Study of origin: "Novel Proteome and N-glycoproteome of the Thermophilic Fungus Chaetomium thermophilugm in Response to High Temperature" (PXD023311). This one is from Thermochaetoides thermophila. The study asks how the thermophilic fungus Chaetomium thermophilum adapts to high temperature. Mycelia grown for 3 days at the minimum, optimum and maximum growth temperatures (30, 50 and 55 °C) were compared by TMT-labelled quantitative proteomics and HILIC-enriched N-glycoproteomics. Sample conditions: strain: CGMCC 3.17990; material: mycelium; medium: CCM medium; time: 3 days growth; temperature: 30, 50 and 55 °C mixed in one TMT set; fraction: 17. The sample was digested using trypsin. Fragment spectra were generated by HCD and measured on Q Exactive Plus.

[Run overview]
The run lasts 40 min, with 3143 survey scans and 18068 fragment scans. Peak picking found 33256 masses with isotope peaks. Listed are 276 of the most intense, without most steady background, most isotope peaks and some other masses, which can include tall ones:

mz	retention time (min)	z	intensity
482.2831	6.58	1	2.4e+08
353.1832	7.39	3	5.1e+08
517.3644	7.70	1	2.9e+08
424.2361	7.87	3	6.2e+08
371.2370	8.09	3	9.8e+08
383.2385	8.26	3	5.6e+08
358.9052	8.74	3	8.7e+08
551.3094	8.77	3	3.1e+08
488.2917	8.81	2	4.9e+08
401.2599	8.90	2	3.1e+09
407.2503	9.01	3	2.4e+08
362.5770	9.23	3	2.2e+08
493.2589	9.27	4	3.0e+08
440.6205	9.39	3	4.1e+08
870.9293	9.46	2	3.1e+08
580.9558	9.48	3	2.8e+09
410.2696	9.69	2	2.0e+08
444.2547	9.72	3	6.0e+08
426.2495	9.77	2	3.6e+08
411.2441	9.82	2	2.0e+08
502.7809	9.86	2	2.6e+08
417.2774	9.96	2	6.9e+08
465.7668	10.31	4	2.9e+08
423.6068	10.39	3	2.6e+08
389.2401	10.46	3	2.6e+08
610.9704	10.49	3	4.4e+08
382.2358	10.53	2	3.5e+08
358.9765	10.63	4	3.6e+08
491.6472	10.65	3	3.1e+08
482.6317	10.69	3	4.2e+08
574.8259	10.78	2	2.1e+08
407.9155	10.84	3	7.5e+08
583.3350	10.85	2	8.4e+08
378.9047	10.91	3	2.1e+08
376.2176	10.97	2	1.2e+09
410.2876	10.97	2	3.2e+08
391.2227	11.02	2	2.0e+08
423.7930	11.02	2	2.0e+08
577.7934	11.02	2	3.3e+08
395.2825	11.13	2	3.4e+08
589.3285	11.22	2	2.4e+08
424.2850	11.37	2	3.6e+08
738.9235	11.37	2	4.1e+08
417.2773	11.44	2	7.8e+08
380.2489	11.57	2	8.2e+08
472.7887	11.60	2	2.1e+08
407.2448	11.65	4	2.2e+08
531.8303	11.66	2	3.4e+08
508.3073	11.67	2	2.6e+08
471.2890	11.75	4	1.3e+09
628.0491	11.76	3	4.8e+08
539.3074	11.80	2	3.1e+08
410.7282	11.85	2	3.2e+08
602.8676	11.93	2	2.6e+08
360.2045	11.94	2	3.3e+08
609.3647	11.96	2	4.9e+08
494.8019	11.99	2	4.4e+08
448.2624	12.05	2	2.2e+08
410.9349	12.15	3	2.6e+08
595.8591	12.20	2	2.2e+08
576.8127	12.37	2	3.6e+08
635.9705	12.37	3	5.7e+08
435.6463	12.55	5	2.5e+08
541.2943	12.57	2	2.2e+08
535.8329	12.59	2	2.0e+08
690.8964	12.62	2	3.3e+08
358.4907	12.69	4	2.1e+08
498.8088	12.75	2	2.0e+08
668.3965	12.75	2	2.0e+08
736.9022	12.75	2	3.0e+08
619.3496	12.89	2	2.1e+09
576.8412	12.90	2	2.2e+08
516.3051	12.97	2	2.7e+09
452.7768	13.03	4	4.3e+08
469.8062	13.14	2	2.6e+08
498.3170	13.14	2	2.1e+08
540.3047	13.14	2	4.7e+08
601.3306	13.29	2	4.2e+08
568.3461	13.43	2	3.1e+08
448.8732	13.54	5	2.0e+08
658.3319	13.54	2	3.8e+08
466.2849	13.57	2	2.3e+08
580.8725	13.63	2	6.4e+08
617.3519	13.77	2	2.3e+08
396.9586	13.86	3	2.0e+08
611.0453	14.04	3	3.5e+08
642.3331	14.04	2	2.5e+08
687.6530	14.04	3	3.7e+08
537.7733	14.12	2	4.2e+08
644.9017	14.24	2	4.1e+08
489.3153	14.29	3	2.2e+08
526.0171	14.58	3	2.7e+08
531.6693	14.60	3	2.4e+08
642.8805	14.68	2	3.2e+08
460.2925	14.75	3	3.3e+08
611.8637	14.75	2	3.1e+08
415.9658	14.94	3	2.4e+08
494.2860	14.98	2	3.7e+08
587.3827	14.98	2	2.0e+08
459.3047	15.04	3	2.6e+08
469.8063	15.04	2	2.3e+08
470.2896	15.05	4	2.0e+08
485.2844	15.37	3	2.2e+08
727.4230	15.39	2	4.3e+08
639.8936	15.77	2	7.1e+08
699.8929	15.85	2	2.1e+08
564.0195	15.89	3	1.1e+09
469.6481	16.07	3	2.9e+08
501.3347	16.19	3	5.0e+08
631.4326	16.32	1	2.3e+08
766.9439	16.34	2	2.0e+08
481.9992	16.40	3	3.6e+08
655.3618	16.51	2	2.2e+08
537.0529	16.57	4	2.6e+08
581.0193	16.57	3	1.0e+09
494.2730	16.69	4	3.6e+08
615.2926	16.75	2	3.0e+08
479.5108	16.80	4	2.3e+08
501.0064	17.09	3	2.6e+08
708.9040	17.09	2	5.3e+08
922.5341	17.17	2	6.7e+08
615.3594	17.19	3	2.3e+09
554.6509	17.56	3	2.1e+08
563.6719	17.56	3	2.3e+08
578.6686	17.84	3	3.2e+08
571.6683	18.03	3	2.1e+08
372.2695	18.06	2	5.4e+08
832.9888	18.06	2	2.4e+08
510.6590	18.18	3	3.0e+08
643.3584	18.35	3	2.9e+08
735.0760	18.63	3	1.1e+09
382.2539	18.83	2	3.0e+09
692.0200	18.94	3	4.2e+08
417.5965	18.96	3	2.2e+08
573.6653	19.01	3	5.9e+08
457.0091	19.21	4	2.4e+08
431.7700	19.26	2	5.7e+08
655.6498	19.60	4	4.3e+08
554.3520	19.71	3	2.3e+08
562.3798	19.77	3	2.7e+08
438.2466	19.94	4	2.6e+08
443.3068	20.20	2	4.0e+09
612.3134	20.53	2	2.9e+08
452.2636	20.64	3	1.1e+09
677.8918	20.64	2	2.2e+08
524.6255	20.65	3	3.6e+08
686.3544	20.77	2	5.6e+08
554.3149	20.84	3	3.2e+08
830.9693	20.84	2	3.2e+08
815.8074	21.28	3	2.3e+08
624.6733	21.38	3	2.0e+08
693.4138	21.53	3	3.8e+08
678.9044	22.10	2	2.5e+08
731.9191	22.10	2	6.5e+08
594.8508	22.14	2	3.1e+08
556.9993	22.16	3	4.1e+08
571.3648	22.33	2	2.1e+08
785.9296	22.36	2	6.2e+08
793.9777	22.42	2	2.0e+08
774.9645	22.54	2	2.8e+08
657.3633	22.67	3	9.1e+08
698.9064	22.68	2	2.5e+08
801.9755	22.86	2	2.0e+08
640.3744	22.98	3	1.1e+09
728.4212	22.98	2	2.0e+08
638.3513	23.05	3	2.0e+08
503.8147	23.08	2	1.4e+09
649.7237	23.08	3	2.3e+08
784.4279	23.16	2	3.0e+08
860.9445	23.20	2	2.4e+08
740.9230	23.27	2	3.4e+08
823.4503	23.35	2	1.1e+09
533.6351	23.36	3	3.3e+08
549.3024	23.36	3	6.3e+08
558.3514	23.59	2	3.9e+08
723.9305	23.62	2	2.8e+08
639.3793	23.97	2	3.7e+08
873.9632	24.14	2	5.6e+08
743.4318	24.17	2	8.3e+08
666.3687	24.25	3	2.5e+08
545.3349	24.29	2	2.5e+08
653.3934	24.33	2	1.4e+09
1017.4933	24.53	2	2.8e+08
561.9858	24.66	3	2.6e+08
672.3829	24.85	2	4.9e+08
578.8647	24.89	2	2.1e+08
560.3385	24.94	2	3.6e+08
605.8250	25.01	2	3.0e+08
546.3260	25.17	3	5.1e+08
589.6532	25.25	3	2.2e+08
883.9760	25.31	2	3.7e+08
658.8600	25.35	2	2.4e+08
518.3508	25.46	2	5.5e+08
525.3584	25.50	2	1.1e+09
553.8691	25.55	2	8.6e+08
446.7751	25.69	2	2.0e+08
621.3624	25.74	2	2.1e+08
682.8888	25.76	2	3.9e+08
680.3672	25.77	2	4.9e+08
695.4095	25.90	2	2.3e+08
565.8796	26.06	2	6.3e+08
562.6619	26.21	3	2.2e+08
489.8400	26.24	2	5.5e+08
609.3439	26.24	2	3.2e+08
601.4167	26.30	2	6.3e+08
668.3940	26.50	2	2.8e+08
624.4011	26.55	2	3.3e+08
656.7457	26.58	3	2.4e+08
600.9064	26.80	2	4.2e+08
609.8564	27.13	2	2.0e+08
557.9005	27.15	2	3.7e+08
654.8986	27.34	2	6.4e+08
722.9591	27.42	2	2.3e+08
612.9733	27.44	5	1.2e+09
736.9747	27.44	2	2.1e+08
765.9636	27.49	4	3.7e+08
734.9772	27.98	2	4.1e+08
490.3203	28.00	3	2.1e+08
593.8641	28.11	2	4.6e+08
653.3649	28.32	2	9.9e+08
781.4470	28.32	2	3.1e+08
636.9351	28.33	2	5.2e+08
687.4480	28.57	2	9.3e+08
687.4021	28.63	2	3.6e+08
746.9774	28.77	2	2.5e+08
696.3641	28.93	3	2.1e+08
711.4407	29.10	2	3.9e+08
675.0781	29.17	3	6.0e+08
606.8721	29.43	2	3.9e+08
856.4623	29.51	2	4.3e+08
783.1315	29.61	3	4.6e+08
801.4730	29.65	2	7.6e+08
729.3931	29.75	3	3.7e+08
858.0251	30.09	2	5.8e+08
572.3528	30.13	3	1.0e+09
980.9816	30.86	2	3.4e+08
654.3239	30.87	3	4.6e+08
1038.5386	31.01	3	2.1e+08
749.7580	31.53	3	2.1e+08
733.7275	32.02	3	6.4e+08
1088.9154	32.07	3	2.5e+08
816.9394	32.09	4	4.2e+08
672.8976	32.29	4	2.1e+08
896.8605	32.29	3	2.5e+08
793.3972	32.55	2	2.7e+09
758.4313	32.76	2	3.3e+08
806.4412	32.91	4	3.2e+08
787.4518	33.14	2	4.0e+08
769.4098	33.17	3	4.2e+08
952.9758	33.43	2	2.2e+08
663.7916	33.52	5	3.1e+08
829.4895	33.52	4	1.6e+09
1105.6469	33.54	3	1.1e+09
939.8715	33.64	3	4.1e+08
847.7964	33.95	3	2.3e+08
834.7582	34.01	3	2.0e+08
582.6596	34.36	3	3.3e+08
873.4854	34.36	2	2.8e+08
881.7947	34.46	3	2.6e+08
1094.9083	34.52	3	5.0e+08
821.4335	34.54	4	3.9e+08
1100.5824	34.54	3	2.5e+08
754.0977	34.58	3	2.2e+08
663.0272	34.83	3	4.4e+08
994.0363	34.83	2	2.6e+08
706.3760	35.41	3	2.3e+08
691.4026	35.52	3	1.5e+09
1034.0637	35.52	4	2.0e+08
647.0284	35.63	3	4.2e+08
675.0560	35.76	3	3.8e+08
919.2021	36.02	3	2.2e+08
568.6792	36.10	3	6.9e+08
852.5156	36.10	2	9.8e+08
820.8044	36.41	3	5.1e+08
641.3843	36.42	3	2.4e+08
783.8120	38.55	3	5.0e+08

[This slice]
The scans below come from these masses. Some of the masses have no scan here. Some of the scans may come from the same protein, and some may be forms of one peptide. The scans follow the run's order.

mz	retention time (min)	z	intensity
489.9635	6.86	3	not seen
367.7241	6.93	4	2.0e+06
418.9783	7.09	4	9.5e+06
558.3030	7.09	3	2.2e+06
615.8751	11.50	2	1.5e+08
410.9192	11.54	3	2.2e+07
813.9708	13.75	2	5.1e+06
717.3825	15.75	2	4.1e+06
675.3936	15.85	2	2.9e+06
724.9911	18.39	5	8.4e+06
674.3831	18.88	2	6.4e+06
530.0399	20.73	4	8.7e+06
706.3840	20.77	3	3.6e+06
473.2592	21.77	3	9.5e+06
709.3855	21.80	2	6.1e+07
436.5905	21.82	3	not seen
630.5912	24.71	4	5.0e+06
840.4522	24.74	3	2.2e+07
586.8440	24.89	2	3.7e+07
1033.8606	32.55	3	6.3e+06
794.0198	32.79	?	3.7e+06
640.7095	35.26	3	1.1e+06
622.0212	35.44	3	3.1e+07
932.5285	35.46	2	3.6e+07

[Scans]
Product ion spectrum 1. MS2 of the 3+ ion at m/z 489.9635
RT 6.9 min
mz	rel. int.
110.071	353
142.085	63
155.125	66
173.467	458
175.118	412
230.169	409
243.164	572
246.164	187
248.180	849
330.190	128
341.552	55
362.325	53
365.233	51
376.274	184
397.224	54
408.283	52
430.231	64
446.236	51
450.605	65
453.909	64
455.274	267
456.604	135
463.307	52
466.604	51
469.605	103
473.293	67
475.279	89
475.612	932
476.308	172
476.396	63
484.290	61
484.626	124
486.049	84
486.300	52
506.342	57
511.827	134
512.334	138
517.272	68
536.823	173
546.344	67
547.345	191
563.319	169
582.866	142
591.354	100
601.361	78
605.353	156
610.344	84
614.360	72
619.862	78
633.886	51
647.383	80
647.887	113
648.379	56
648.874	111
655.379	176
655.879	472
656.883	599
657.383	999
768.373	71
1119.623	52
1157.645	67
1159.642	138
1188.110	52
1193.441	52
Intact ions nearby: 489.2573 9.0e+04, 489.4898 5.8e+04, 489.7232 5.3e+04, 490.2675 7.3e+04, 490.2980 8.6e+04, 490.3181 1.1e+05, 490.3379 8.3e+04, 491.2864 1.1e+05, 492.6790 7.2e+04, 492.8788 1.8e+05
Peptide call: [+229.1629]-IK[+229.1629]GGHAAAER
How sure: 99%
Matched peaks:
  175.118 y_1 +R
  446.236 y_4 +AAE
  517.272 y_5 +A
  768.373 y_8 +GGH
  563.319 y_9(2+) +K[+229.1629]
  476.308 b_5(2+)
  511.827 b_6(2+) +A
  547.345 b_7(2+) +A
  582.866 b_8(2+) +A
  647.383 b_9(2+) +E
  484.290 precursor-17(3+)
  110.071 Imm-H
  230.169 tag ion
  647.887 b_9(2+) M+1

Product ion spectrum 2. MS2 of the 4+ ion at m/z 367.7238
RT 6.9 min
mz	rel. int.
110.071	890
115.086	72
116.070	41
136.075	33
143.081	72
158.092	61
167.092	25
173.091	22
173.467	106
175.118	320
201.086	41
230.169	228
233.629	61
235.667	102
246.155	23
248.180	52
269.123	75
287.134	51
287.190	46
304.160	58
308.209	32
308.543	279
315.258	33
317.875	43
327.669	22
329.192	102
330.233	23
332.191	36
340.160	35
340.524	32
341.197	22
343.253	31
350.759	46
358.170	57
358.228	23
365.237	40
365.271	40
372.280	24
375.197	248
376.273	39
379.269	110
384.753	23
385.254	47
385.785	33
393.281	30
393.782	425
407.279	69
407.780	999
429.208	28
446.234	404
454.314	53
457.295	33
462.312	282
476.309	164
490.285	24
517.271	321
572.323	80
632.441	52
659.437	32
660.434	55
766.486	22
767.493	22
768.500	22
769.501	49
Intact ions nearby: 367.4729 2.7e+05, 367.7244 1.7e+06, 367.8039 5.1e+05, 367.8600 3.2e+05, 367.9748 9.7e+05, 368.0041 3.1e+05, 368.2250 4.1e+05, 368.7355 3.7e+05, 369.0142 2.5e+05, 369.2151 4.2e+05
Same neutral mass as scan 1, in a different charge state and at about the same time. Recurring here: scan 1's b_5(2+), y_1, y_4 and y_5.
Peptide call: [+229.1629]-IK[+229.1629]GGHAAAER
How sure: 99%
Matched peaks:
  175.118 y_1 +R
  304.160 y_2 +E
  375.197 y_3 +A
  446.234 y_4 +A
  517.271 y_5 +A
  327.669 y_6(2+) +H
  343.253 b_1 +[+229.1629]-I
  350.759 b_2(2+) +K[+229.1629]
  379.269 b_3(2+) +G
  407.780 b_4(2+) +G
  476.309 b_5(2+) +H
  317.875 b_5(3+)
  365.237 b_7(3+) +AA
  158.092 y_1-17
  287.134 y_2-17
  358.170 y_3-17
  429.208 y_4-17
  315.258 a_1
  115.086 internal AA-28
  143.081 internal AA
  173.091 internal AE-28
  201.086 internal AE
  110.071 Imm-H
  230.169 tag ion

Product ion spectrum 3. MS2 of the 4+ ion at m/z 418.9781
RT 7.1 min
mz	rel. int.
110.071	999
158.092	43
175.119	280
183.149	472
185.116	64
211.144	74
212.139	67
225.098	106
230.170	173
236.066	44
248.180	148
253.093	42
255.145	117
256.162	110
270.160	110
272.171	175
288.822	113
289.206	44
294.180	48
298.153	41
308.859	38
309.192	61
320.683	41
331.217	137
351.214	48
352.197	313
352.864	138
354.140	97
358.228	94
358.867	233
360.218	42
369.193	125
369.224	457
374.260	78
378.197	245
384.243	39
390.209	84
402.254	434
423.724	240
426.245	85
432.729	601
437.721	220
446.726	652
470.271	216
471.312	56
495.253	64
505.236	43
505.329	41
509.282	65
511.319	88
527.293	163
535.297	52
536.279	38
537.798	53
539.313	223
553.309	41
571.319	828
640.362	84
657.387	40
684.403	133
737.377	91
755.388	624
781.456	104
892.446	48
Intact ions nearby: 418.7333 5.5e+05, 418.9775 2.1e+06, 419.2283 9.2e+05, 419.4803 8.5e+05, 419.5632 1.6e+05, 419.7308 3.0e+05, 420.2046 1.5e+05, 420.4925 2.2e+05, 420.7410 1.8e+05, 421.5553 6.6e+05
Peptide call: [+229.1629]-TAHTDHPITTPPR
How sure: 99%
Matched peaks:
  175.119 y_1 +R
  272.171 y_2 +P
  369.224 y_3 +P
  185.116 y_3(2+)
  470.271 y_4 +T
  571.319 y_5 +T
  684.403 y_6 +I
  781.456 y_7 +P
  331.217 b_1 +[+229.1629]-T
  402.254 b_2 +A
  539.313 b_3 +H
  270.160 b_3(2+)
  640.362 b_4 +T
  320.683 b_4(2+)
  755.388 b_5 +D
  378.197 b_5(2+)
  892.446 b_6 +H
  446.726 b_6(2+)
  298.153 b_6(3+)
  495.253 b_7(2+) +P
  158.092 y_1-17
  255.145 y_2-17
  351.214 y_3-18
  352.197 y_3-17
  553.309 y_5-18
  384.243 b_2-18
  737.377 b_5-18
  369.193 b_5-18(2+)
  437.721 b_6-18(2+)
  374.260 a_2
  511.319 a_3
  183.149 internal PI-28
  211.144 internal PI
  225.098 internal DH-28
  253.093 internal DH
  354.140 internal HTD
  110.071 Imm-H
  230.170 tag ion

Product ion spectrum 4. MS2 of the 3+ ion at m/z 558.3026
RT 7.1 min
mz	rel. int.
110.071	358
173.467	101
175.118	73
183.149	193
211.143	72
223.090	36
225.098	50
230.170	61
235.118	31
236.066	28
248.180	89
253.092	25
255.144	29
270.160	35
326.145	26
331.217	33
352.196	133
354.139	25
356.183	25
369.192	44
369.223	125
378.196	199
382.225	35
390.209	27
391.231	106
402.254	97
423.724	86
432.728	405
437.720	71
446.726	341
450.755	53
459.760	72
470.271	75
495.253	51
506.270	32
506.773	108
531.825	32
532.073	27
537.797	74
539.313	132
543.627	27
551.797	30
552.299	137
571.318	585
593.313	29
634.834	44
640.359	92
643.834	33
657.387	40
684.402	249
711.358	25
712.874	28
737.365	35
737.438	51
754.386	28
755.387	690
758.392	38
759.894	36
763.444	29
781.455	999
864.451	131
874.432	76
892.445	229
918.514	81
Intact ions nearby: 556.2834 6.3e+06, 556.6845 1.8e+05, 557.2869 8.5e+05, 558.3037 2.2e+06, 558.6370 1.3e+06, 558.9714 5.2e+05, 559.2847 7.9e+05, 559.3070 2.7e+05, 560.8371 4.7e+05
Same neutral mass as scan 3, at another charge and at about the same time. Recurring here: scan 3's b_6(2+), b_7(2+), y_1, y_3, y_4, y_5, y_6 and y_7.
Peptide call: [+229.1629]-TAHTDHPITTPPR
How sure: 99%
Matched peaks:
  175.118 y_1 +R
  369.223 y_3 +PP
  470.271 y_4 +T
  571.318 y_5 +T
  684.402 y_6 +I
  781.455 y_7 +P
  391.231 y_7(2+)
  918.514 y_8 +H
  459.760 y_8(2+)
  331.217 b_1 +[+229.1629]-T
  402.254 b_2 +A
  539.313 b_3 +H
  270.160 b_3(2+)
  640.359 b_4 +T
  755.387 b_5 +D
  378.196 b_5(2+)
  892.445 b_6 +H
  446.726 b_6(2+)
  495.253 b_7(2+) +P
  551.797 b_8(2+) +I
  255.144 y_2-17
  352.196 y_3-17
  763.444 y_7-18
  382.225 y_7-18(2+)
  450.755 y_8-18(2+)
  369.192 b_5-18(2+)
  874.432 b_6-18
  437.720 b_6-18(2+)
  593.313 b_9-18(2+)
  643.834 b_10-18(2+)
  864.451 a_6
  552.299 precursor-18(3+)
  183.149 internal PI-28
  211.143 internal PI
  225.098 internal DH-28
  235.118 internal HP
  253.092 internal DH
  354.139 internal HTD
  110.071 Imm-H
  230.170 tag ion

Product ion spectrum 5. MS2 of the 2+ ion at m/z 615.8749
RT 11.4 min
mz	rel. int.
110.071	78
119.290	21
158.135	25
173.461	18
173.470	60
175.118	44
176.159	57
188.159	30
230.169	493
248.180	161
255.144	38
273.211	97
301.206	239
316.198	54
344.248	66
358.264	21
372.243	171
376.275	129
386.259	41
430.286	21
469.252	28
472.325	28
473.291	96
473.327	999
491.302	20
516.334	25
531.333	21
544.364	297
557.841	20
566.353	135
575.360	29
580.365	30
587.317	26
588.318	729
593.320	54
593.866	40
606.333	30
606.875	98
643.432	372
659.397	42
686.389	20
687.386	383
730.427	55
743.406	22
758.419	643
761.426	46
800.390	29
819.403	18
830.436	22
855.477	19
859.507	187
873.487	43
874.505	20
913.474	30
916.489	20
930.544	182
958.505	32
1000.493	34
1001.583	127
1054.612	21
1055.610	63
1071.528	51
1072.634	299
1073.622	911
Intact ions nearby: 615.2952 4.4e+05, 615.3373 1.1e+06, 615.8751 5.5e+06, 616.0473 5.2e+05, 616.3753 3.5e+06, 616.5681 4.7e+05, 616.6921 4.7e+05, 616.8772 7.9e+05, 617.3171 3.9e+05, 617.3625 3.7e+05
Peptide call: [+229.1629]-AATDVAPK[+229.1629]
How sure: 99%
Matched peaks:
  376.275 y_1 +K[+229.1629]
  473.327 y_2 +P
  544.364 y_3 +A
  643.432 y_4 +V
  859.507 y_6 +TD
  930.544 y_7 +A
  301.206 b_1 +[+229.1629]-A
  372.243 b_2 +A
  473.291 b_3 +T
  588.318 b_4 +D
  687.386 b_5 +V
  758.419 b_6 +A
  855.477 b_7 +P
  358.264 y_1-18
  273.211 a_1
  344.248 a_2
  730.427 a_6
  606.875 precursor-18(2+)
  230.169 tag ion

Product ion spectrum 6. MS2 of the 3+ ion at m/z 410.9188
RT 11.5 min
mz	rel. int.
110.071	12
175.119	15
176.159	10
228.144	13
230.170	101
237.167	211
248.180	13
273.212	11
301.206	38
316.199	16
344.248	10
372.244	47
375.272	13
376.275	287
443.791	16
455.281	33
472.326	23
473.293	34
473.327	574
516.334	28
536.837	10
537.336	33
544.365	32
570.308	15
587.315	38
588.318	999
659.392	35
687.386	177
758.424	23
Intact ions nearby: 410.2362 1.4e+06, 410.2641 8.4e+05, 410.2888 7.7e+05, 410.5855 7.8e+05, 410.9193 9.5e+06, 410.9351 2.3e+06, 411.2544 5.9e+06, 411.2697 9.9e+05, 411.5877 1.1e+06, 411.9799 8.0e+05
The same neutral mass as scan 5, in a different charge state and at about the same time. Shared peaks include scan 5's b_2, b_3, b_4, b_5, b_6, y_1, y_2 and y_3.
Peptide call: [+229.1629]-AATDVAPK[+229.1629]
How sure: 99%
Matched peaks:
  376.275 y_1 +K[+229.1629]
  473.327 y_2 +P
  237.167 y_2(2+)
  544.365 y_3 +A
  301.206 b_1 +[+229.1629]-A
  372.244 b_2 +A
  473.293 b_3 +T
  588.318 b_4 +D
  687.386 b_5 +V
  758.424 b_6 +A
  455.281 b_3-18
  570.308 b_4-18
  273.212 a_1
  344.248 a_2
  659.392 a_5
  230.170 tag ion

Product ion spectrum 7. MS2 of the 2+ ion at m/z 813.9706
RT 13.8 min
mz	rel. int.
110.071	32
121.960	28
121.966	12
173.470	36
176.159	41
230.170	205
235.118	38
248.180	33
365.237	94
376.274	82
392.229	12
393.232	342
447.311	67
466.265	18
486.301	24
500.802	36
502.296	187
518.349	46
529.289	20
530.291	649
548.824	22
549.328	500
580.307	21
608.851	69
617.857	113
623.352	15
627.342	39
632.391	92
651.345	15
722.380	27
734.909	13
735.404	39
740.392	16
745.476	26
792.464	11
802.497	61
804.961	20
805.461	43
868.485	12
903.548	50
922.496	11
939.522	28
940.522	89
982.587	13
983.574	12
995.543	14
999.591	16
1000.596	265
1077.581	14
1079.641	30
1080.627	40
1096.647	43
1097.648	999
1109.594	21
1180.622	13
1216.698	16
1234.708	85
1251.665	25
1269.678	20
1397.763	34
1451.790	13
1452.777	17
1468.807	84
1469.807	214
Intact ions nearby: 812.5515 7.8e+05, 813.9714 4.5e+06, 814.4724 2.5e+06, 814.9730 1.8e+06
Peptide call: [+229.1629]-YHPPTGINAAK[+229.1629]
How sure: 99%
Matched peaks:
  376.274 y_1 +K[+229.1629]
  447.311 y_2 +A
  518.349 y_3 +A
  632.391 y_4 +N
  745.476 y_5 +I
  802.497 y_6 +G
  903.548 y_7 +T
  1000.596 y_8 +P
  500.802 y_8(2+)
  1097.648 y_9 +P
  549.328 y_9(2+)
  1234.708 y_10 +H
  617.857 y_10(2+)
  393.232 b_1 +[+229.1629]-Y
  530.291 b_2 +H
  627.342 b_3 +P
  995.543 b_7
  1109.594 b_8 +N
  1180.622 b_9 +A
  1251.665 b_10 +A
  982.587 y_8-18
  983.574 y_8-17
  1079.641 y_9-18
  1080.627 y_9-17
  1216.698 y_10-18
  608.851 y_10-18(2+)
  365.237 a_1
  502.296 a_2
  804.961 precursor-18(2+)
  805.461 precursor-17(2+)
  235.118 internal HP
  466.265 internal PPTGI
  580.307 internal PPTGIN
  110.071 Imm-H
  230.170 tag ion

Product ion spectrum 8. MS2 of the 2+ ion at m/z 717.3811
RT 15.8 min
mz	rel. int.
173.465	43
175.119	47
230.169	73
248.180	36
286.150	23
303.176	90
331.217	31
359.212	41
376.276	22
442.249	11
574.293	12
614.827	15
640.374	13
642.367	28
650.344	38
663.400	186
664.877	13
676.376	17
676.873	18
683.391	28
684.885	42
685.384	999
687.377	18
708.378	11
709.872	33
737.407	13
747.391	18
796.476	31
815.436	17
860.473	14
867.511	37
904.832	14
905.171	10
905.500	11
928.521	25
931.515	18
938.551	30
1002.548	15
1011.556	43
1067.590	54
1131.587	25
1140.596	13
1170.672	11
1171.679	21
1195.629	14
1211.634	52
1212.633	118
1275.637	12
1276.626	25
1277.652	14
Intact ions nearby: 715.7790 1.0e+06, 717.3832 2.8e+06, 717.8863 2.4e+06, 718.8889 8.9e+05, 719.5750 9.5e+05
Peptide call: [+229.1629]-EM[+15.9949]LQLAAEQR
How sure: 99%
Matched peaks:
  175.119 y_1 +R
  303.176 y_2 +Q
  574.293 y_5 +AAE
  687.377 y_6 +L
  815.436 y_7 +Q
  928.521 y_8 +L
  359.212 b_1 +[+229.1629]-E
  747.391 b_4 +M[+15.9949]LQ
  860.473 b_5 +L
  931.515 b_6 +A
  1002.548 b_7 +A
  1131.587 b_8 +E
  286.150 y_2-17
  1011.556 y_9-64
  442.249 b_2-64
  683.391 b_4-64
  796.476 b_5-64
  867.511 b_6-64
  938.551 b_7-64
  1067.590 b_8-64
  331.217 a_1
  685.384 precursor-64(2+)
  708.378 precursor-18(2+)
  230.169 tag ion

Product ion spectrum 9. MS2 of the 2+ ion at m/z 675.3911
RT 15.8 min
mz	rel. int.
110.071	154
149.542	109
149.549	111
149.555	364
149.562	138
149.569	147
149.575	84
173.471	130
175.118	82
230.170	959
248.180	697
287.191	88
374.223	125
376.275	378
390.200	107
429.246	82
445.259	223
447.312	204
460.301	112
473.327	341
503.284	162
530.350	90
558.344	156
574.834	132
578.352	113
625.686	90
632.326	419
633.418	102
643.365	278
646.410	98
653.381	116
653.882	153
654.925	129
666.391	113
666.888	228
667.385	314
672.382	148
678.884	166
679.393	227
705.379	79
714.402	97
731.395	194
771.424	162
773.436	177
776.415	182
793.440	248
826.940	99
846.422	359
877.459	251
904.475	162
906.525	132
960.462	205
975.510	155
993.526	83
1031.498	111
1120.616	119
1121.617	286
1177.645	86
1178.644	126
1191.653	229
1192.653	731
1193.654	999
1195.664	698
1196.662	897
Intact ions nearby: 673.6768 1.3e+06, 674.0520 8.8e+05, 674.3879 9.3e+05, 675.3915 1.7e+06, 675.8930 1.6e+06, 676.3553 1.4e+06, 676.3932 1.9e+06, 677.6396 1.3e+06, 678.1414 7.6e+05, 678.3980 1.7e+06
Peptide call: [+229.1629]-PSSGFATPK[+229.1629]
How sure: 60%
Matched peaks:
  376.275 y_1 +K[+229.1629]
  473.327 y_2 +P
  705.379 b_5
  776.415 b_6 +A
  877.459 b_7 +T
  503.284 y_8-18(2+)
  666.391 precursor-18(2+)
  230.170 tag ion

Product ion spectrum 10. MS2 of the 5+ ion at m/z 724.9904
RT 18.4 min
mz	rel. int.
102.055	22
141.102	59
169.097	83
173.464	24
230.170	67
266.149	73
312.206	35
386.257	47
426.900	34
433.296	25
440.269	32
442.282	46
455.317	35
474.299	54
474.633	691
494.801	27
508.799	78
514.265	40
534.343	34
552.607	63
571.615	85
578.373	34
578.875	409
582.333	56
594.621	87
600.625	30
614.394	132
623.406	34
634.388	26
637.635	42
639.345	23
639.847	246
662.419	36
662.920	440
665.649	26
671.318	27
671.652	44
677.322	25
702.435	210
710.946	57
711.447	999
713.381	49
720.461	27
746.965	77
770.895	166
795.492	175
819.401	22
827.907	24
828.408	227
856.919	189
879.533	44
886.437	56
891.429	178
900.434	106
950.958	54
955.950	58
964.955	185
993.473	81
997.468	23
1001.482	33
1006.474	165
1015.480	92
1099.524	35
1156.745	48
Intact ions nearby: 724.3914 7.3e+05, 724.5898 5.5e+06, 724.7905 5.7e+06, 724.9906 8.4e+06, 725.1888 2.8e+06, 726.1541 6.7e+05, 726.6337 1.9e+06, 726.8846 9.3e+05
Peptide call: no confident match

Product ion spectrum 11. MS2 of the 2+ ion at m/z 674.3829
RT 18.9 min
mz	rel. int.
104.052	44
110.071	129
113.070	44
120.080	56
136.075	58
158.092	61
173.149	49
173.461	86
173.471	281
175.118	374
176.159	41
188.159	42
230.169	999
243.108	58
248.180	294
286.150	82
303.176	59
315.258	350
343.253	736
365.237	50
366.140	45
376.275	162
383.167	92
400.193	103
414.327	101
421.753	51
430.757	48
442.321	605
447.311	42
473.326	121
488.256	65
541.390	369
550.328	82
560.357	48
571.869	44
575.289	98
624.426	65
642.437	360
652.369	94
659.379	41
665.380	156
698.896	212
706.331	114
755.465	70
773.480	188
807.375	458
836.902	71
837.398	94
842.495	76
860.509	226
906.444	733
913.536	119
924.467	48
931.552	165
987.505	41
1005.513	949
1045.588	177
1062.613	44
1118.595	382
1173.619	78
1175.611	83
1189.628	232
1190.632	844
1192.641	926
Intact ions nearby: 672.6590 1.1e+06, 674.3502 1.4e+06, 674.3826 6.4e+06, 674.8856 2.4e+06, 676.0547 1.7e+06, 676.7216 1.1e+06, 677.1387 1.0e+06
Peptide call: [+229.1629]-LVVTMSANQR
How sure: 99%
Matched peaks:
  175.118 y_1 +R
  303.176 y_2 +Q
  488.256 y_4 +AN
  575.289 y_5 +S
  706.331 y_6 +M
  807.375 y_7 +T
  906.444 y_8 +V
  1005.513 y_9 +V
  343.253 b_1 +[+229.1629]-L
  442.321 b_2 +V
  541.390 b_3 +V
  642.437 b_4 +T
  773.480 b_5 +M
  860.509 b_6 +S
  931.552 b_7 +A
  1045.588 b_8 +N
  158.092 y_1-17
  286.150 y_2-17
  400.193 y_3-17
  987.505 y_9-18
  624.426 b_4-18
  755.465 b_5-18
  842.495 b_6-18
  913.536 b_7-18
  315.258 a_1
  414.327 a_2
  665.380 precursor-18(2+)
  243.108 internal NQ
  104.052 Imm-M
  230.169 tag ion

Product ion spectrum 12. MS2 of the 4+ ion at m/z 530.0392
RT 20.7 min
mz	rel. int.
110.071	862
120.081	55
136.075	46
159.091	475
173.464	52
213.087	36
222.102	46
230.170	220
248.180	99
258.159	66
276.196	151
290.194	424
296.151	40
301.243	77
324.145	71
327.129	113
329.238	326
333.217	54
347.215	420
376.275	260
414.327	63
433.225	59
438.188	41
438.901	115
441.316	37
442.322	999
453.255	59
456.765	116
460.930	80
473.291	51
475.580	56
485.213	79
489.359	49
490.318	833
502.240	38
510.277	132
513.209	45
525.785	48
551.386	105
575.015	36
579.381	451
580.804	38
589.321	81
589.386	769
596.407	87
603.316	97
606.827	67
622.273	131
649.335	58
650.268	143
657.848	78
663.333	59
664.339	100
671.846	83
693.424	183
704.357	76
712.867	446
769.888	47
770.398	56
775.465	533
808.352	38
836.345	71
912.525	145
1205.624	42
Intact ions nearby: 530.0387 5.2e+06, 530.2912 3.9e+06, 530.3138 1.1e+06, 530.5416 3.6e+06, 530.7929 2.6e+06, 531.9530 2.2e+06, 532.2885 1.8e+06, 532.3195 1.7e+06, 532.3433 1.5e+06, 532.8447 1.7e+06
Peptide call: [+229.1629]-VLHNPN[+0.9840]NWHWVNK[+229.1629]
How sure: 98%
Matched peaks:
  376.275 y_1 +K[+229.1629]
  490.318 y_2 +N
  589.386 y_3 +V
  775.465 y_4 +W
  912.525 y_5 +H
  456.765 y_5(2+)
  606.827 y_7(2+) +NW
  664.339 y_8(2+) +N[+0.9840]
  712.867 y_9(2+) +P
  475.580 y_9(3+)
  769.888 y_10(2+) +N
  329.238 b_1 +[+229.1629]-V
  442.322 b_2 +L
  579.381 b_3 +H
  290.194 b_3(2+)
  693.424 b_4 +N
  347.215 b_4(2+)
  453.255 b_6(2+) +PN[+0.9840]
  510.277 b_7(2+) +N
  1205.624 b_8 +W
  603.316 b_8(2+)
  671.846 b_9(2+) +H
  473.291 y_2-17
  704.357 y_9-17(2+)
  663.333 b_9-17(2+)
  301.243 a_1
  414.327 a_2
  551.386 a_3
  525.785 precursor-17(4+)
  213.087 internal PN[+0.9840]
  296.151 internal WH-28
  324.145 internal WH
  327.129 internal NPN[+0.9840]
  438.188 internal NWH
  513.209 internal PN[+0.9840]NW
  650.268 internal PN[+0.9840]NWH
  836.345 internal PN[+0.9840]NWHW
  110.071 Imm-H
  159.091 Imm-W
  230.170 tag ion

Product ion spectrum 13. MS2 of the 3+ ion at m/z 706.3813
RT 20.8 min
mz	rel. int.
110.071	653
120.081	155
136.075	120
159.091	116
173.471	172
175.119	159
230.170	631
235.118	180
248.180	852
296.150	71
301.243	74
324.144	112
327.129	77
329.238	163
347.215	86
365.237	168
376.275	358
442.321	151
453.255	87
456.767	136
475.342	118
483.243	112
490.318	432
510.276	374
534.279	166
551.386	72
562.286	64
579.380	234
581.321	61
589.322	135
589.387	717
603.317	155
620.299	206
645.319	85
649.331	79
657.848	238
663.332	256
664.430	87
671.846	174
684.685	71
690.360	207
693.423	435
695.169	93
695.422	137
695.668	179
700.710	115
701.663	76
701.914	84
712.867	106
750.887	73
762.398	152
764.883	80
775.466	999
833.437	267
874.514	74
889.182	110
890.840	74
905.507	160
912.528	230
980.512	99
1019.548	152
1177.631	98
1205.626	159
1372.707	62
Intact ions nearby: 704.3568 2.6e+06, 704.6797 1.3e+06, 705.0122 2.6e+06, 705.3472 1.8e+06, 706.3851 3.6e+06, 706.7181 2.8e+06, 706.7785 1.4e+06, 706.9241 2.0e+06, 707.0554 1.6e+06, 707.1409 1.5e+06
The same neutral mass as scan 12, at another charge and at about the same time. Recurring here: that scan's b_9(2+), y_1, y_2, y_3, y_4, y_5, y_5(2+) and y_9(2+).
Peptide call: [+229.1629]-VLHNPN[+0.9840]NWHWVNK[+229.1629]
How sure: 95%
Matched peaks:
  376.275 y_1 +K[+229.1629]
  490.318 y_2 +N
  589.387 y_3 +V
  775.466 y_4 +W
  912.528 y_5 +H
  456.767 y_5(2+)
  712.867 y_9(2+)
  329.238 b_1 +[+229.1629]-V
  442.321 b_2 +L
  579.380 b_3 +H
  693.423 b_4 +N
  347.215 b_4(2+)
  905.507 b_6 +PN[+0.9840]
  453.255 b_6(2+)
  1019.548 b_7 +N
  510.276 b_7(2+)
  1205.626 b_8 +W
  603.317 b_8(2+)
  671.846 b_9(2+) +H
  764.883 b_10(2+) +W
  663.332 b_9-17(2+)
  301.243 a_1
  551.386 a_3
  1177.631 a_8
  700.710 precursor-17(3+)
  296.150 internal WH-28
  324.144 internal WH
  327.129 internal NPN[+0.9840]
  110.071 Imm-H
  159.091 Imm-W
  230.170 tag ion

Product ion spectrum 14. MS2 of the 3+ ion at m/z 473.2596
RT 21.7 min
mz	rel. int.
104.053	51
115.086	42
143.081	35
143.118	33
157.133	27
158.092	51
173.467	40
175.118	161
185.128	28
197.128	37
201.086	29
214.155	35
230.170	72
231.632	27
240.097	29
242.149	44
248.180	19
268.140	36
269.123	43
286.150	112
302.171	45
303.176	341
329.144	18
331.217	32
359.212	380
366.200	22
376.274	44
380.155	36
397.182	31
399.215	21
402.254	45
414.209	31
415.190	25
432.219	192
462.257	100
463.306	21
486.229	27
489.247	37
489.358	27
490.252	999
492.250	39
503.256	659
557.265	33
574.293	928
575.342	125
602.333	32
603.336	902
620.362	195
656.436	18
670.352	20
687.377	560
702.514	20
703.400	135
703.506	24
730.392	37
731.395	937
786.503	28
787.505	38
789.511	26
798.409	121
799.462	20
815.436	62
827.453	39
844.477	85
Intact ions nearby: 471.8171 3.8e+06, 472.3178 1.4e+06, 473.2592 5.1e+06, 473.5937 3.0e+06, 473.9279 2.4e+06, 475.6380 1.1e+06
Compared with scan 8, the neutral mass is about 15.99 Da lighter. Shared peaks include scan 8's b_1, y_1, y_2, y_5, y_6 and y_7. Moved by the same mass: scan 8's b_4 to 731.395, b_5 to 844.477.
Peptide call: [+229.1629]-EMLQLAAEQR
How sure: 99%
Matched peaks:
  175.118 y_1 +R
  303.176 y_2 +Q
  432.219 y_3 +E
  503.256 y_4 +A
  574.293 y_5 +A
  687.377 y_6 +L
  815.436 y_7 +Q
  359.212 b_1 +[+229.1629]-E
  490.252 b_2 +M
  603.336 b_3 +L
  731.395 b_4 +Q
  844.477 b_5 +L
  158.092 y_1-17
  286.150 y_2-17
  414.209 y_3-18
  415.190 y_3-17
  486.229 y_4-17
  557.265 y_5-17
  670.352 y_6-17
  798.409 y_7-17
  399.215 y_7-18(2+)
  827.453 b_5-17
  331.217 a_1
  462.257 a_2
  575.342 a_3
  703.400 a_4
  115.086 internal AA-28
  143.081 internal AA
  157.133 internal LA-28
  185.128 internal LA
  201.086 internal AE
  214.155 internal LQ-28
  242.149 internal LQ
  329.144 internal AEQ
  104.053 Imm-M
  230.170 tag ion

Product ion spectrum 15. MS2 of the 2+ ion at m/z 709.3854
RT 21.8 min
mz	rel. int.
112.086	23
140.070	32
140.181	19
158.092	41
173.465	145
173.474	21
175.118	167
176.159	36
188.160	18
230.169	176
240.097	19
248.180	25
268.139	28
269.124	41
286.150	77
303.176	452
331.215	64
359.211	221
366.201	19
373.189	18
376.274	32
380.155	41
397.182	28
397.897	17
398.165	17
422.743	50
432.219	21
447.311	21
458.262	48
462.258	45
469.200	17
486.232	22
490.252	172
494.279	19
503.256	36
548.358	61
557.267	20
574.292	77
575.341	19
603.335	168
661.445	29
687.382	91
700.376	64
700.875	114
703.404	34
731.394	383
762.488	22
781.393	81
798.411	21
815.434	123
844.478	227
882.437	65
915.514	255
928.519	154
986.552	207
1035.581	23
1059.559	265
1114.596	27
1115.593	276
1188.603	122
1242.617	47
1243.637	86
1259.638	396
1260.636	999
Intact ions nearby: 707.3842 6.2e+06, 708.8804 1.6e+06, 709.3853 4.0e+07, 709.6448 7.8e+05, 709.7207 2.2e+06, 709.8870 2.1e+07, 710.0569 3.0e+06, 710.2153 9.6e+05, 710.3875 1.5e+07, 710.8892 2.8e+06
The same neutral mass as scan 14, at another charge and at about the same time. Recurring here: that scan's b_5, y_1, y_2, y_3, y_4, y_5, y_6 and y_7.
Peptide call: [+229.1629]-EMLQLAAEQR
How sure: 99%
Matched peaks:
  175.118 y_1 +R
  303.176 y_2 +Q
  432.219 y_3 +E
  503.256 y_4 +A
  574.292 y_5 +A
  687.382 y_6 +L
  815.434 y_7 +Q
  928.519 y_8 +L
  1059.559 y_9 +M
  359.211 b_1 +[+229.1629]-E
  490.252 b_2 +M
  603.335 b_3 +L
  731.394 b_4 +Q
  844.478 b_5 +L
  915.514 b_6 +A
  986.552 b_7 +A
  1115.593 b_8 +E
  158.092 y_1-17
  286.150 y_2-17
  486.232 y_4-17
  557.267 y_5-17
  798.411 y_7-17
  331.215 a_1
  462.258 a_2
  575.341 a_3
  703.404 a_4
  700.376 precursor-18(2+)
  700.875 precursor-17(2+)
  373.189 internal MLQ
  112.086 Imm-R-17
  230.169 tag ion

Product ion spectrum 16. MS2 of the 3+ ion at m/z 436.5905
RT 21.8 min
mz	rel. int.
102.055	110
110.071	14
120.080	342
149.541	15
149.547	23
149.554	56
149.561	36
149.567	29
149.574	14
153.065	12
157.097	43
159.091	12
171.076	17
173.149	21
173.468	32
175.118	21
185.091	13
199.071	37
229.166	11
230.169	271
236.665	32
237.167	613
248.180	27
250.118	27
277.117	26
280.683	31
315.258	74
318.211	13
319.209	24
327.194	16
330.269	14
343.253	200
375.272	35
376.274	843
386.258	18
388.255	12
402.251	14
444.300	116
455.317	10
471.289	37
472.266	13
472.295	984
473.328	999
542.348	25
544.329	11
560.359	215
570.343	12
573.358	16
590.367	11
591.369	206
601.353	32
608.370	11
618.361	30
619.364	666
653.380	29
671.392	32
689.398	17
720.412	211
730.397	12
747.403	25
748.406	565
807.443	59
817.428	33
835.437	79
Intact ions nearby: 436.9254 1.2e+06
Peptide call: [+229.1629]-LEFESPK[+229.1629]
How sure: 99%
Matched peaks:
  376.274 y_1 +K[+229.1629]
  473.328 y_2 +P
  237.167 y_2(2+)
  560.359 y_3 +S
  280.683 y_3(2+)
  689.398 y_4 +E
  343.253 b_1 +[+229.1629]-L
  472.295 b_2 +E
  619.364 b_3 +F
  748.406 b_4 +E
  835.437 b_5 +S
  455.317 y_2-18
  542.348 y_3-18
  671.392 y_4-18
  601.353 b_3-18
  730.397 b_4-18
  817.428 b_5-18
  315.258 a_1
  444.300 a_2
  591.369 a_3
  720.412 a_4
  807.443 a_5
  157.097 internal SP-28
  185.091 internal SP
  277.117 internal EF
  102.055 Imm-E
  120.080 Imm-F
  230.169 tag ion

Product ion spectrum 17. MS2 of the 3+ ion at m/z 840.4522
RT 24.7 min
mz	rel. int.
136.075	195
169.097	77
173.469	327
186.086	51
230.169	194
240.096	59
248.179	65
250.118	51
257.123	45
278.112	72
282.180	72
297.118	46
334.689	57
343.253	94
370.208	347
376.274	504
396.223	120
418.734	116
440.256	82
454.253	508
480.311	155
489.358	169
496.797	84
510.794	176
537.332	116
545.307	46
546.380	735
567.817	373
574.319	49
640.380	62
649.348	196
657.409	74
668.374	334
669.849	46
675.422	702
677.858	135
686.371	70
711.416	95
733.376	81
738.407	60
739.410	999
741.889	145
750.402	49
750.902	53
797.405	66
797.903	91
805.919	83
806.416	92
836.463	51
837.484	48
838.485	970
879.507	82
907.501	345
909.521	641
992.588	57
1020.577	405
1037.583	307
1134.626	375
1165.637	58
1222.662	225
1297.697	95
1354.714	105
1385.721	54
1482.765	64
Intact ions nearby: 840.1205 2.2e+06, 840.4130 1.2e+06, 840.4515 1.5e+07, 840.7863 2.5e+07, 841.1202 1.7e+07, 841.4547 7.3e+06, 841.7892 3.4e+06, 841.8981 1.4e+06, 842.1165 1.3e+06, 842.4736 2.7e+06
Peptide call: [+229.1629]-IHGMAPALNYGQQAYEGLK[+229.1629]
How sure: 99%
Matched peaks:
  376.274 y_1 +K[+229.1629]
  489.358 y_2 +L
  546.380 y_3 +G
  675.422 y_4 +E
  838.485 y_5 +Y
  909.521 y_6 +A
  1037.583 y_7 +Q
  1165.637 y_8 +Q
  1222.662 y_9 +G
  1385.721 y_10 +Y
  343.253 b_1 +[+229.1629]-I
  480.311 b_2 +H
  537.332 b_3 +G
  668.374 b_4 +M
  334.689 b_4(2+)
  739.410 b_5 +A
  370.208 b_5(2+)
  836.463 b_6 +P
  418.734 b_6(2+)
  907.501 b_7 +A
  454.253 b_7(2+)
  1020.577 b_8 +L
  510.794 b_8(2+)
  1134.626 b_9 +N
  567.817 b_9(2+)
  1297.697 b_10 +Y
  649.348 b_10(2+)
  1354.714 b_11 +G
  677.858 b_11(2+)
  1482.765 b_12 +Q
  741.889 b_12(2+)
  805.919 b_13(2+) +Q
  657.409 y_4-18
  574.319 y_8-18(2+)
  733.376 b_12-17(2+)
  797.405 b_13-17(2+)
  640.380 a_4
  711.416 a_5
  879.507 a_7
  992.588 a_8
  169.097 internal AP
  186.086 internal GQ
  250.118 internal NY-28
  257.123 internal QQ
  278.112 internal NY
  282.180 internal PAL
  396.223 internal PALN
  136.075 Imm-Y
  230.169 tag ion
  797.903 b_13-17(2+) M+1
  806.416 b_13(2+) M+1

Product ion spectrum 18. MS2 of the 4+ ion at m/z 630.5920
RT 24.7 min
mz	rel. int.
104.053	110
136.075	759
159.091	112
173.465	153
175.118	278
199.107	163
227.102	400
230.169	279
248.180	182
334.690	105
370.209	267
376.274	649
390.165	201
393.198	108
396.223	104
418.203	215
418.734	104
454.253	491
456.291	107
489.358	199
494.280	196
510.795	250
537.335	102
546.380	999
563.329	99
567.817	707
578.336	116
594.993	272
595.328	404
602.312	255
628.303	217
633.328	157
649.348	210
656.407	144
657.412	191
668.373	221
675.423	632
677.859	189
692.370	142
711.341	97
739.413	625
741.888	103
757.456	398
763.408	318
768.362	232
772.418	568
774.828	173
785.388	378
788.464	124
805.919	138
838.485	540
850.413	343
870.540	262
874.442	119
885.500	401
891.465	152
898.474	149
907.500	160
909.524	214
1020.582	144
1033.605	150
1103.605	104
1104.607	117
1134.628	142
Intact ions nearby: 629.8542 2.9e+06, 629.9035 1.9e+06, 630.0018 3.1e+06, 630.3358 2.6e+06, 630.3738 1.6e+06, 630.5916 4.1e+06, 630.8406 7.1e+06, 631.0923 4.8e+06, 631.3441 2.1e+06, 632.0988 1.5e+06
The same neutral mass as scan 17, in a different charge state and at about the same time. Shared peaks include that scan's b_12(2+), b_13(2+), y_1, y_2, y_3, y_4, y_5 and y_6.
Peptide call: [+229.1629]-IHGMAPALNYGQQAYEGLK[+229.1629]
How sure: 99%
Matched peaks:
  376.274 y_1 +K[+229.1629]
  489.358 y_2 +L
  546.380 y_3 +G
  675.423 y_4 +E
  838.485 y_5 +Y
  909.524 y_6 +A
  537.335 b_3 +[+229.1629]-IHG
  668.373 b_4 +M
  334.690 b_4(2+)
  739.413 b_5 +A
  370.209 b_5(2+)
  418.734 b_6(2+) +P
  907.500 b_7 +A
  454.253 b_7(2+)
  1020.582 b_8 +L
  510.795 b_8(2+)
  1134.628 b_9 +N
  567.817 b_9(2+)
  649.348 b_10(2+) +Y
  677.859 b_11(2+) +G
  741.888 b_12(2+) +Q
  805.919 b_13(2+) +Q
  657.412 y_4-18
  396.223 internal PALN
  104.053 Imm-M
  136.075 Imm-Y
  230.169 tag ion

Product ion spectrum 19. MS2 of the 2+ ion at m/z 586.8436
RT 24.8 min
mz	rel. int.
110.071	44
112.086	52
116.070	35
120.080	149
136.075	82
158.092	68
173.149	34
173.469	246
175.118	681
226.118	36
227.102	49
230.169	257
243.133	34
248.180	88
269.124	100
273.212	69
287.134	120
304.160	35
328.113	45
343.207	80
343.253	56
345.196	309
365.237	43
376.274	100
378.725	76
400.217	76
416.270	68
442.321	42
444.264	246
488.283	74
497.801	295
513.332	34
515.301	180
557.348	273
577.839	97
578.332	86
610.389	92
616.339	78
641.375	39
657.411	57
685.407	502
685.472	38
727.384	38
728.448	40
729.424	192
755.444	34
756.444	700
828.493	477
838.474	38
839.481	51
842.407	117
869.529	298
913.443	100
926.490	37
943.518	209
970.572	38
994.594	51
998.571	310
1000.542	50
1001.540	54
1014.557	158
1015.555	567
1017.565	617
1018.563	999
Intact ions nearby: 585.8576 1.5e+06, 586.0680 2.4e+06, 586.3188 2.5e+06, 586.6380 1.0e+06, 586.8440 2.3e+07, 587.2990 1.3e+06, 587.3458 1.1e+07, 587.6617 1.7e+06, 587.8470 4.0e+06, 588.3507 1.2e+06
Peptide call: [+229.1629]-DVLQALER
How sure: 99%
Matched peaks:
  175.118 y_1 +R
  304.160 y_2 +E
  488.283 y_4 +AL
  616.339 y_5 +Q
  729.424 y_6 +L
  828.493 y_7 +V
  345.196 b_1 +[+229.1629]-D
  444.264 b_2 +V
  557.348 b_3 +L
  685.407 b_4 +Q
  756.444 b_5 +A
  869.529 b_6 +L
  998.571 b_7 +E
  158.092 y_1-17
  287.134 y_2-17
  400.217 y_3-17
  416.270 a_2
  657.411 a_4
  728.448 a_5
  970.572 a_7
  577.839 precursor-18(2+)
  578.332 precursor-17(2+)
  243.133 internal LE
  112.086 Imm-R-17
  230.169 tag ion

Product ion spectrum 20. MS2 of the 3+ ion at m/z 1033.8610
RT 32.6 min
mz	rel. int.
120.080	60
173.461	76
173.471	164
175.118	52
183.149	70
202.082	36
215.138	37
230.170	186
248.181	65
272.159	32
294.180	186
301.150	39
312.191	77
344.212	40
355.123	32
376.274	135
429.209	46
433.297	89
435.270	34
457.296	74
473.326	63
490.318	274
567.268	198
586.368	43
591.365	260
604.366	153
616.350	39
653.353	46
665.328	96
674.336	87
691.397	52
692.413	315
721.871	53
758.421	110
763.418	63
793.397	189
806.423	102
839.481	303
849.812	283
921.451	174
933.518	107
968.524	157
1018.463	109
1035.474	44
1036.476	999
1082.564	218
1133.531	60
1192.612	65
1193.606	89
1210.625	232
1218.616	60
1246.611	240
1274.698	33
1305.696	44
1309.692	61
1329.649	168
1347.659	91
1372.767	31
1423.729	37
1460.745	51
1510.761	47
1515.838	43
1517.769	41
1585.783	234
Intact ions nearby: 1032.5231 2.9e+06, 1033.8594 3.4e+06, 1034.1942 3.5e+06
Peptide call: [+229.1629]-NLFSDDDPITLGASNVQNEFTTGGK[+229.1629] at M+1
How sure: 99%
Matched peaks:
  376.274 y_1 +K[+229.1629]
  433.297 y_2 +G
  490.318 y_3 +G
  591.365 y_4 +T
  692.413 y_5 +T
  839.481 y_6 +F
  968.524 y_7 +E
  1082.564 y_8 +N
  1210.625 y_9 +Q
  1309.692 y_10 +V
  1423.729 y_11 +N
  1510.761 y_12 +S
  344.212 b_1 +[+229.1629]-N
  457.296 b_2 +L
  604.366 b_3 +F
  691.397 b_4 +S
  806.423 b_5 +D
  921.451 b_6 +D
  1036.476 b_7 +D
  1133.531 b_8 +P
  1246.611 b_9 +I
  1347.659 b_10 +T
  1460.745 b_11 +L
  1517.769 b_12 +G
  1192.612 y_9-18
  1193.606 y_9-17
  1018.463 b_7-18
  1329.649 b_10-18
  1218.616 a_9
  202.082 internal SN
  215.138 internal IT
  272.159 internal TLG
  294.180 internal PIT-18
  301.150 internal SNV
  312.191 internal PIT
  429.209 internal SNVQ
  120.080 Imm-F
  230.170 tag ion

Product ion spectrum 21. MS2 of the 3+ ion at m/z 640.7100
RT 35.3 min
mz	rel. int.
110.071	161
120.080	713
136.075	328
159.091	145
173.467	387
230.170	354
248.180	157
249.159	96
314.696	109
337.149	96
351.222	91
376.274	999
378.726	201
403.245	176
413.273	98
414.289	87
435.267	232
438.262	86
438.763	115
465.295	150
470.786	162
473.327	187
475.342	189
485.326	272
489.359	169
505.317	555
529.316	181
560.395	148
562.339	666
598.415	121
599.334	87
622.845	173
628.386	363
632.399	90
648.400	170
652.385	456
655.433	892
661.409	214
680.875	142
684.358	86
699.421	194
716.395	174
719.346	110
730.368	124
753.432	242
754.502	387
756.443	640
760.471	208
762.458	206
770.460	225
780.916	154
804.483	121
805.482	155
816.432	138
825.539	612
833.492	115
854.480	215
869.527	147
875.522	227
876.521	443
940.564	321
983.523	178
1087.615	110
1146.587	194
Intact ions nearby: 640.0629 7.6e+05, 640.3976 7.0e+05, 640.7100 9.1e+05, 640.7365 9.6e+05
Peptide call: [+229.1629]-ADLVQLAFATVGEK[+229.1629]
How sure: 98%
Matched peaks:
  376.274 y_1 +K[+229.1629]
  505.317 y_2 +E
  562.339 y_3 +G
  661.409 y_4 +V
  762.458 y_5 +T
  833.492 y_6 +A
  529.316 b_3 +[+229.1629]-ADL
  628.386 b_4 +V
  756.443 b_5 +Q
  869.527 b_6 +L
  940.564 b_7 +A
  120.080 Imm-F
  230.170 tag ion

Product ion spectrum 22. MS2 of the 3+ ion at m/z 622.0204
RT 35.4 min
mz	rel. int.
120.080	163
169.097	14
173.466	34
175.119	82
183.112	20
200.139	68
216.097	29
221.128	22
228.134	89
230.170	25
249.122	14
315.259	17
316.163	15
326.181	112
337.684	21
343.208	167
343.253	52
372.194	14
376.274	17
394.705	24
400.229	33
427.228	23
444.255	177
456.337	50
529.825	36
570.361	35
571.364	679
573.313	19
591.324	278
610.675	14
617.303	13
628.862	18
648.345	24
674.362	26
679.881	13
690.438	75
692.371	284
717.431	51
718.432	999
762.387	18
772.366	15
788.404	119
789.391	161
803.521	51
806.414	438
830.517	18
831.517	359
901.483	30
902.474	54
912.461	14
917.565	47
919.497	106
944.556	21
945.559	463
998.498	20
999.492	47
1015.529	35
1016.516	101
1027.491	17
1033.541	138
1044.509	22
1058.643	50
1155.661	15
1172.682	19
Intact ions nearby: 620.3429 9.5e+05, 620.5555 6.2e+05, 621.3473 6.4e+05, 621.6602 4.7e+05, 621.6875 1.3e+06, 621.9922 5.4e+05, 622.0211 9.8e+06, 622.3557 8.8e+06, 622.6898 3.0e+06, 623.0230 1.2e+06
Peptide call: [+229.1629]-LLDFINLNTFTPAR
How sure: 99%
Matched peaks:
  175.119 y_1 +R
  343.208 y_3 +PA
  444.255 y_4 +T
  591.324 y_5 +F
  692.371 y_6 +T
  806.414 y_7 +N
  919.497 y_8 +L
  1033.541 y_9 +N
  343.253 b_1 +[+229.1629]-L
  456.337 b_2 +L
  571.364 b_3 +D
  718.432 b_4 +F
  831.517 b_5 +I
  945.559 b_6 +N
  1058.643 b_7 +L
  1172.682 b_8 +N
  326.181 y_3-17
  427.228 y_4-17
  573.313 y_5-18
  674.362 y_6-18
  337.684 y_6-18(2+)
  788.404 y_7-18
  789.391 y_7-17
  394.705 y_7-18(2+)
  901.483 y_8-18
  902.474 y_8-17
  1015.529 y_9-18
  1016.516 y_9-17
  1155.661 b_8-17
  315.259 a_1
  690.438 a_4
  803.521 a_5
  917.565 a_6
  169.097 internal PA
  200.139 internal IN-28
  216.097 internal NT
  221.128 internal TF-28
  228.134 internal IN
  249.122 internal TF
  120.080 Imm-F
  230.170 tag ion

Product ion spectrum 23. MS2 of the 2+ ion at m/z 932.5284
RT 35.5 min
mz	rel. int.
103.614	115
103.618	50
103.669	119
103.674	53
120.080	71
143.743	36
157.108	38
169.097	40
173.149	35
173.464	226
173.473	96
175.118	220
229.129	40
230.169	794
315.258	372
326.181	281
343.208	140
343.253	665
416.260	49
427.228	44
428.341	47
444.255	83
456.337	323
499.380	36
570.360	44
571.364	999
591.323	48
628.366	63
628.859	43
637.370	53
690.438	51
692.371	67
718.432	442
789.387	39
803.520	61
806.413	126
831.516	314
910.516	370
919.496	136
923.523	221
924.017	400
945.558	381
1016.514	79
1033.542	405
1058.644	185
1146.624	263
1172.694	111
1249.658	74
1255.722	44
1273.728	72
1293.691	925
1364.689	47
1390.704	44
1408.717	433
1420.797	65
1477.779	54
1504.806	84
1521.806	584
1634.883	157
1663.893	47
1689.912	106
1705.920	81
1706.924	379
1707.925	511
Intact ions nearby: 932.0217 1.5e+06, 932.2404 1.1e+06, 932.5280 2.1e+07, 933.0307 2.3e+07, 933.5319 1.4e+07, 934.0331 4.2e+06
Same neutral mass as scan 22, at another charge and at about the same time. Recurring here: scan 22's y_1, y_3, y_4, y_5, y_6, y_7, y_8 and y_9.
Peptide call: [+229.1629]-LLDFINLNTFTPAR
How sure: 99%
Matched peaks:
  175.118 y_1 +R
  343.208 y_3 +PA
  444.255 y_4 +T
  591.323 y_5 +F
  692.371 y_6 +T
  806.413 y_7 +N
  919.496 y_8 +L
  1033.542 y_9 +N
  1146.624 y_10 +I
  1293.691 y_11 +F
  1408.717 y_12 +D
  1521.806 y_13 +L
  343.253 b_1 +[+229.1629]-L
  456.337 b_2 +L
  571.364 b_3 +D
  718.432 b_4 +F
  831.516 b_5 +I
  945.558 b_6 +N
  1058.644 b_7 +L
  1172.694 b_8 +N
  1273.728 b_9 +T
  1420.797 b_10 +F
  157.108 y_1-18
  229.129 y_2-17
  326.181 y_3-17
  427.228 y_4-17
  789.387 y_7-17
  1016.514 y_9-17
  1390.704 y_12-18
  1255.722 b_9-18
  315.258 a_1
  428.341 a_2
  690.438 a_4
  803.520 a_5
  923.523 precursor-18(2+)
  924.017 precursor-17(2+)
  169.097 internal PA
  120.080 Imm-F
  230.169 tag ion

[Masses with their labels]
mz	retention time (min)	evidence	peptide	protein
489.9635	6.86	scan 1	[+229.1629]-IK[+229.1629]GGHAAAER	cystathionine gamma-lyase (G0SF78)
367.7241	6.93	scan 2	[+229.1629]-IK[+229.1629]GGHAAAER	cystathionine gamma-lyase (G0SF78)
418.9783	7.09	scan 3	[+229.1629]-TAHTDHPITTPPR	cystathionine gamma-lyase (G0SF78)
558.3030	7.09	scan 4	[+229.1629]-TAHTDHPITTPPR	cystathionine gamma-lyase (G0SF78)
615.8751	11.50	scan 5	[+229.1629]-AATDVAPK[+229.1629]	Putative chaperone binding protein (G0S8W2)
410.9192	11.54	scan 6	[+229.1629]-AATDVAPK[+229.1629]	Putative chaperone binding protein (G0S8W2)
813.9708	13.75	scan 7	[+229.1629]-YHPPTGINAAK[+229.1629]	Putative chaperone binding protein (G0S8W2)
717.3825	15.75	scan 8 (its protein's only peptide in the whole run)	[+229.1629]-EM[+15.9949]LQLAAEQR	alcohol dehydrogenase (NADP(+)) (G0RYU3) (rests on one peptide)
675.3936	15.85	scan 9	[+229.1629]-PSSGFATPK[+229.1629] (uncertain)	Putative chaperone binding protein (G0S8W2), if the peptide is right
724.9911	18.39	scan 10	unknown	-
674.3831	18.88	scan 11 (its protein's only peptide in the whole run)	[+229.1629]-LVVTMSANQR	COP9 signalosome complex subunit 1 (G0S5D1) (rests on one peptide)
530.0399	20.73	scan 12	[+229.1629]-VLHNPN[+0.9840]NWHWVNK[+229.1629]	Putative chaperone binding protein (G0S8W2)
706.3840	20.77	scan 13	[+229.1629]-VLHNPN[+0.9840]NWHWVNK[+229.1629]	Putative chaperone binding protein (G0S8W2)
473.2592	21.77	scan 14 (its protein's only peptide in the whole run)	[+229.1629]-EMLQLAAEQR	alcohol dehydrogenase (NADP(+)) (G0RYU3) (rests on one peptide)
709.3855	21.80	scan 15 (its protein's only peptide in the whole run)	[+229.1629]-EMLQLAAEQR	alcohol dehydrogenase (NADP(+)) (G0RYU3) (rests on one peptide)
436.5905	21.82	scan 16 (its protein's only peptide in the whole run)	[+229.1629]-LEFESPK[+229.1629]	alpha-1,3-glucan synthase (G0S3E0) (rests on one peptide)
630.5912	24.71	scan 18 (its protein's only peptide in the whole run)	[+229.1629]-IHGMAPALNYGQQAYEGLK[+229.1629]	Branched-chain amino acid aminotransferase-like protein (G0SC31) (rests on one peptide)
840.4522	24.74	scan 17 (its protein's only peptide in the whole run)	[+229.1629]-IHGMAPALNYGQQAYEGLK[+229.1629]	Branched-chain amino acid aminotransferase-like protein (G0SC31) (rests on one peptide)
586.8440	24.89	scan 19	[+229.1629]-DVLQALER	cystathionine gamma-lyase (G0SF78)
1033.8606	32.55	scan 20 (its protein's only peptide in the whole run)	[+229.1629]-NLFSDDDPITLGASNVQNEFTTGGK[+229.1629] at M+1	alpha-1,3-glucan synthase (G0S3E0) (rests on one peptide)
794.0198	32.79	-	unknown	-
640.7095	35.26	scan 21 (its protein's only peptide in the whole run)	[+229.1629]-ADLVQLAFATVGEK[+229.1629]	Nonribosomal peptide synthase-like protein (G0S8B6) (rests on one peptide)
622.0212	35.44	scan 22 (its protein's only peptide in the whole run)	[+229.1629]-LLDFINLNTFTPAR	L-ornithine N(5)-monooxygenase [NAD(P)H] (G0S8B7) (rests on one peptide)
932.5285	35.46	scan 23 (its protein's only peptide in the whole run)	[+229.1629]-LLDFINLNTFTPAR	L-ornithine N(5)-monooxygenase [NAD(P)H] (G0S8B7) (rests on one peptide)

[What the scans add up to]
- Scans 1, 2, 3, 4 and 19: 3 peptides of cystathionine gamma-lyase (CTHT_0061090, G0SF78, Chaetomium thermophilum). These scans cover residues 2-14, 322-331 and 393-400 of its 421 residues.
- Scans 5, 6, 7, 12 and 13: 3 peptides of Putative chaperone binding protein (CTHT_0043630, G0S8W2, Chaetomium thermophilum). These scans cover residues 2-14 and 165-183 of its 654 residues. Scan 9 may belong here too.
- Scans 16 and 20: 2 peptides of alpha-1,3-glucan synthase (CTHT_0020670, G0S3E0, Chaetomium thermophilum). These scans cover residues 670-694 and 779-785 of its 2372 residues.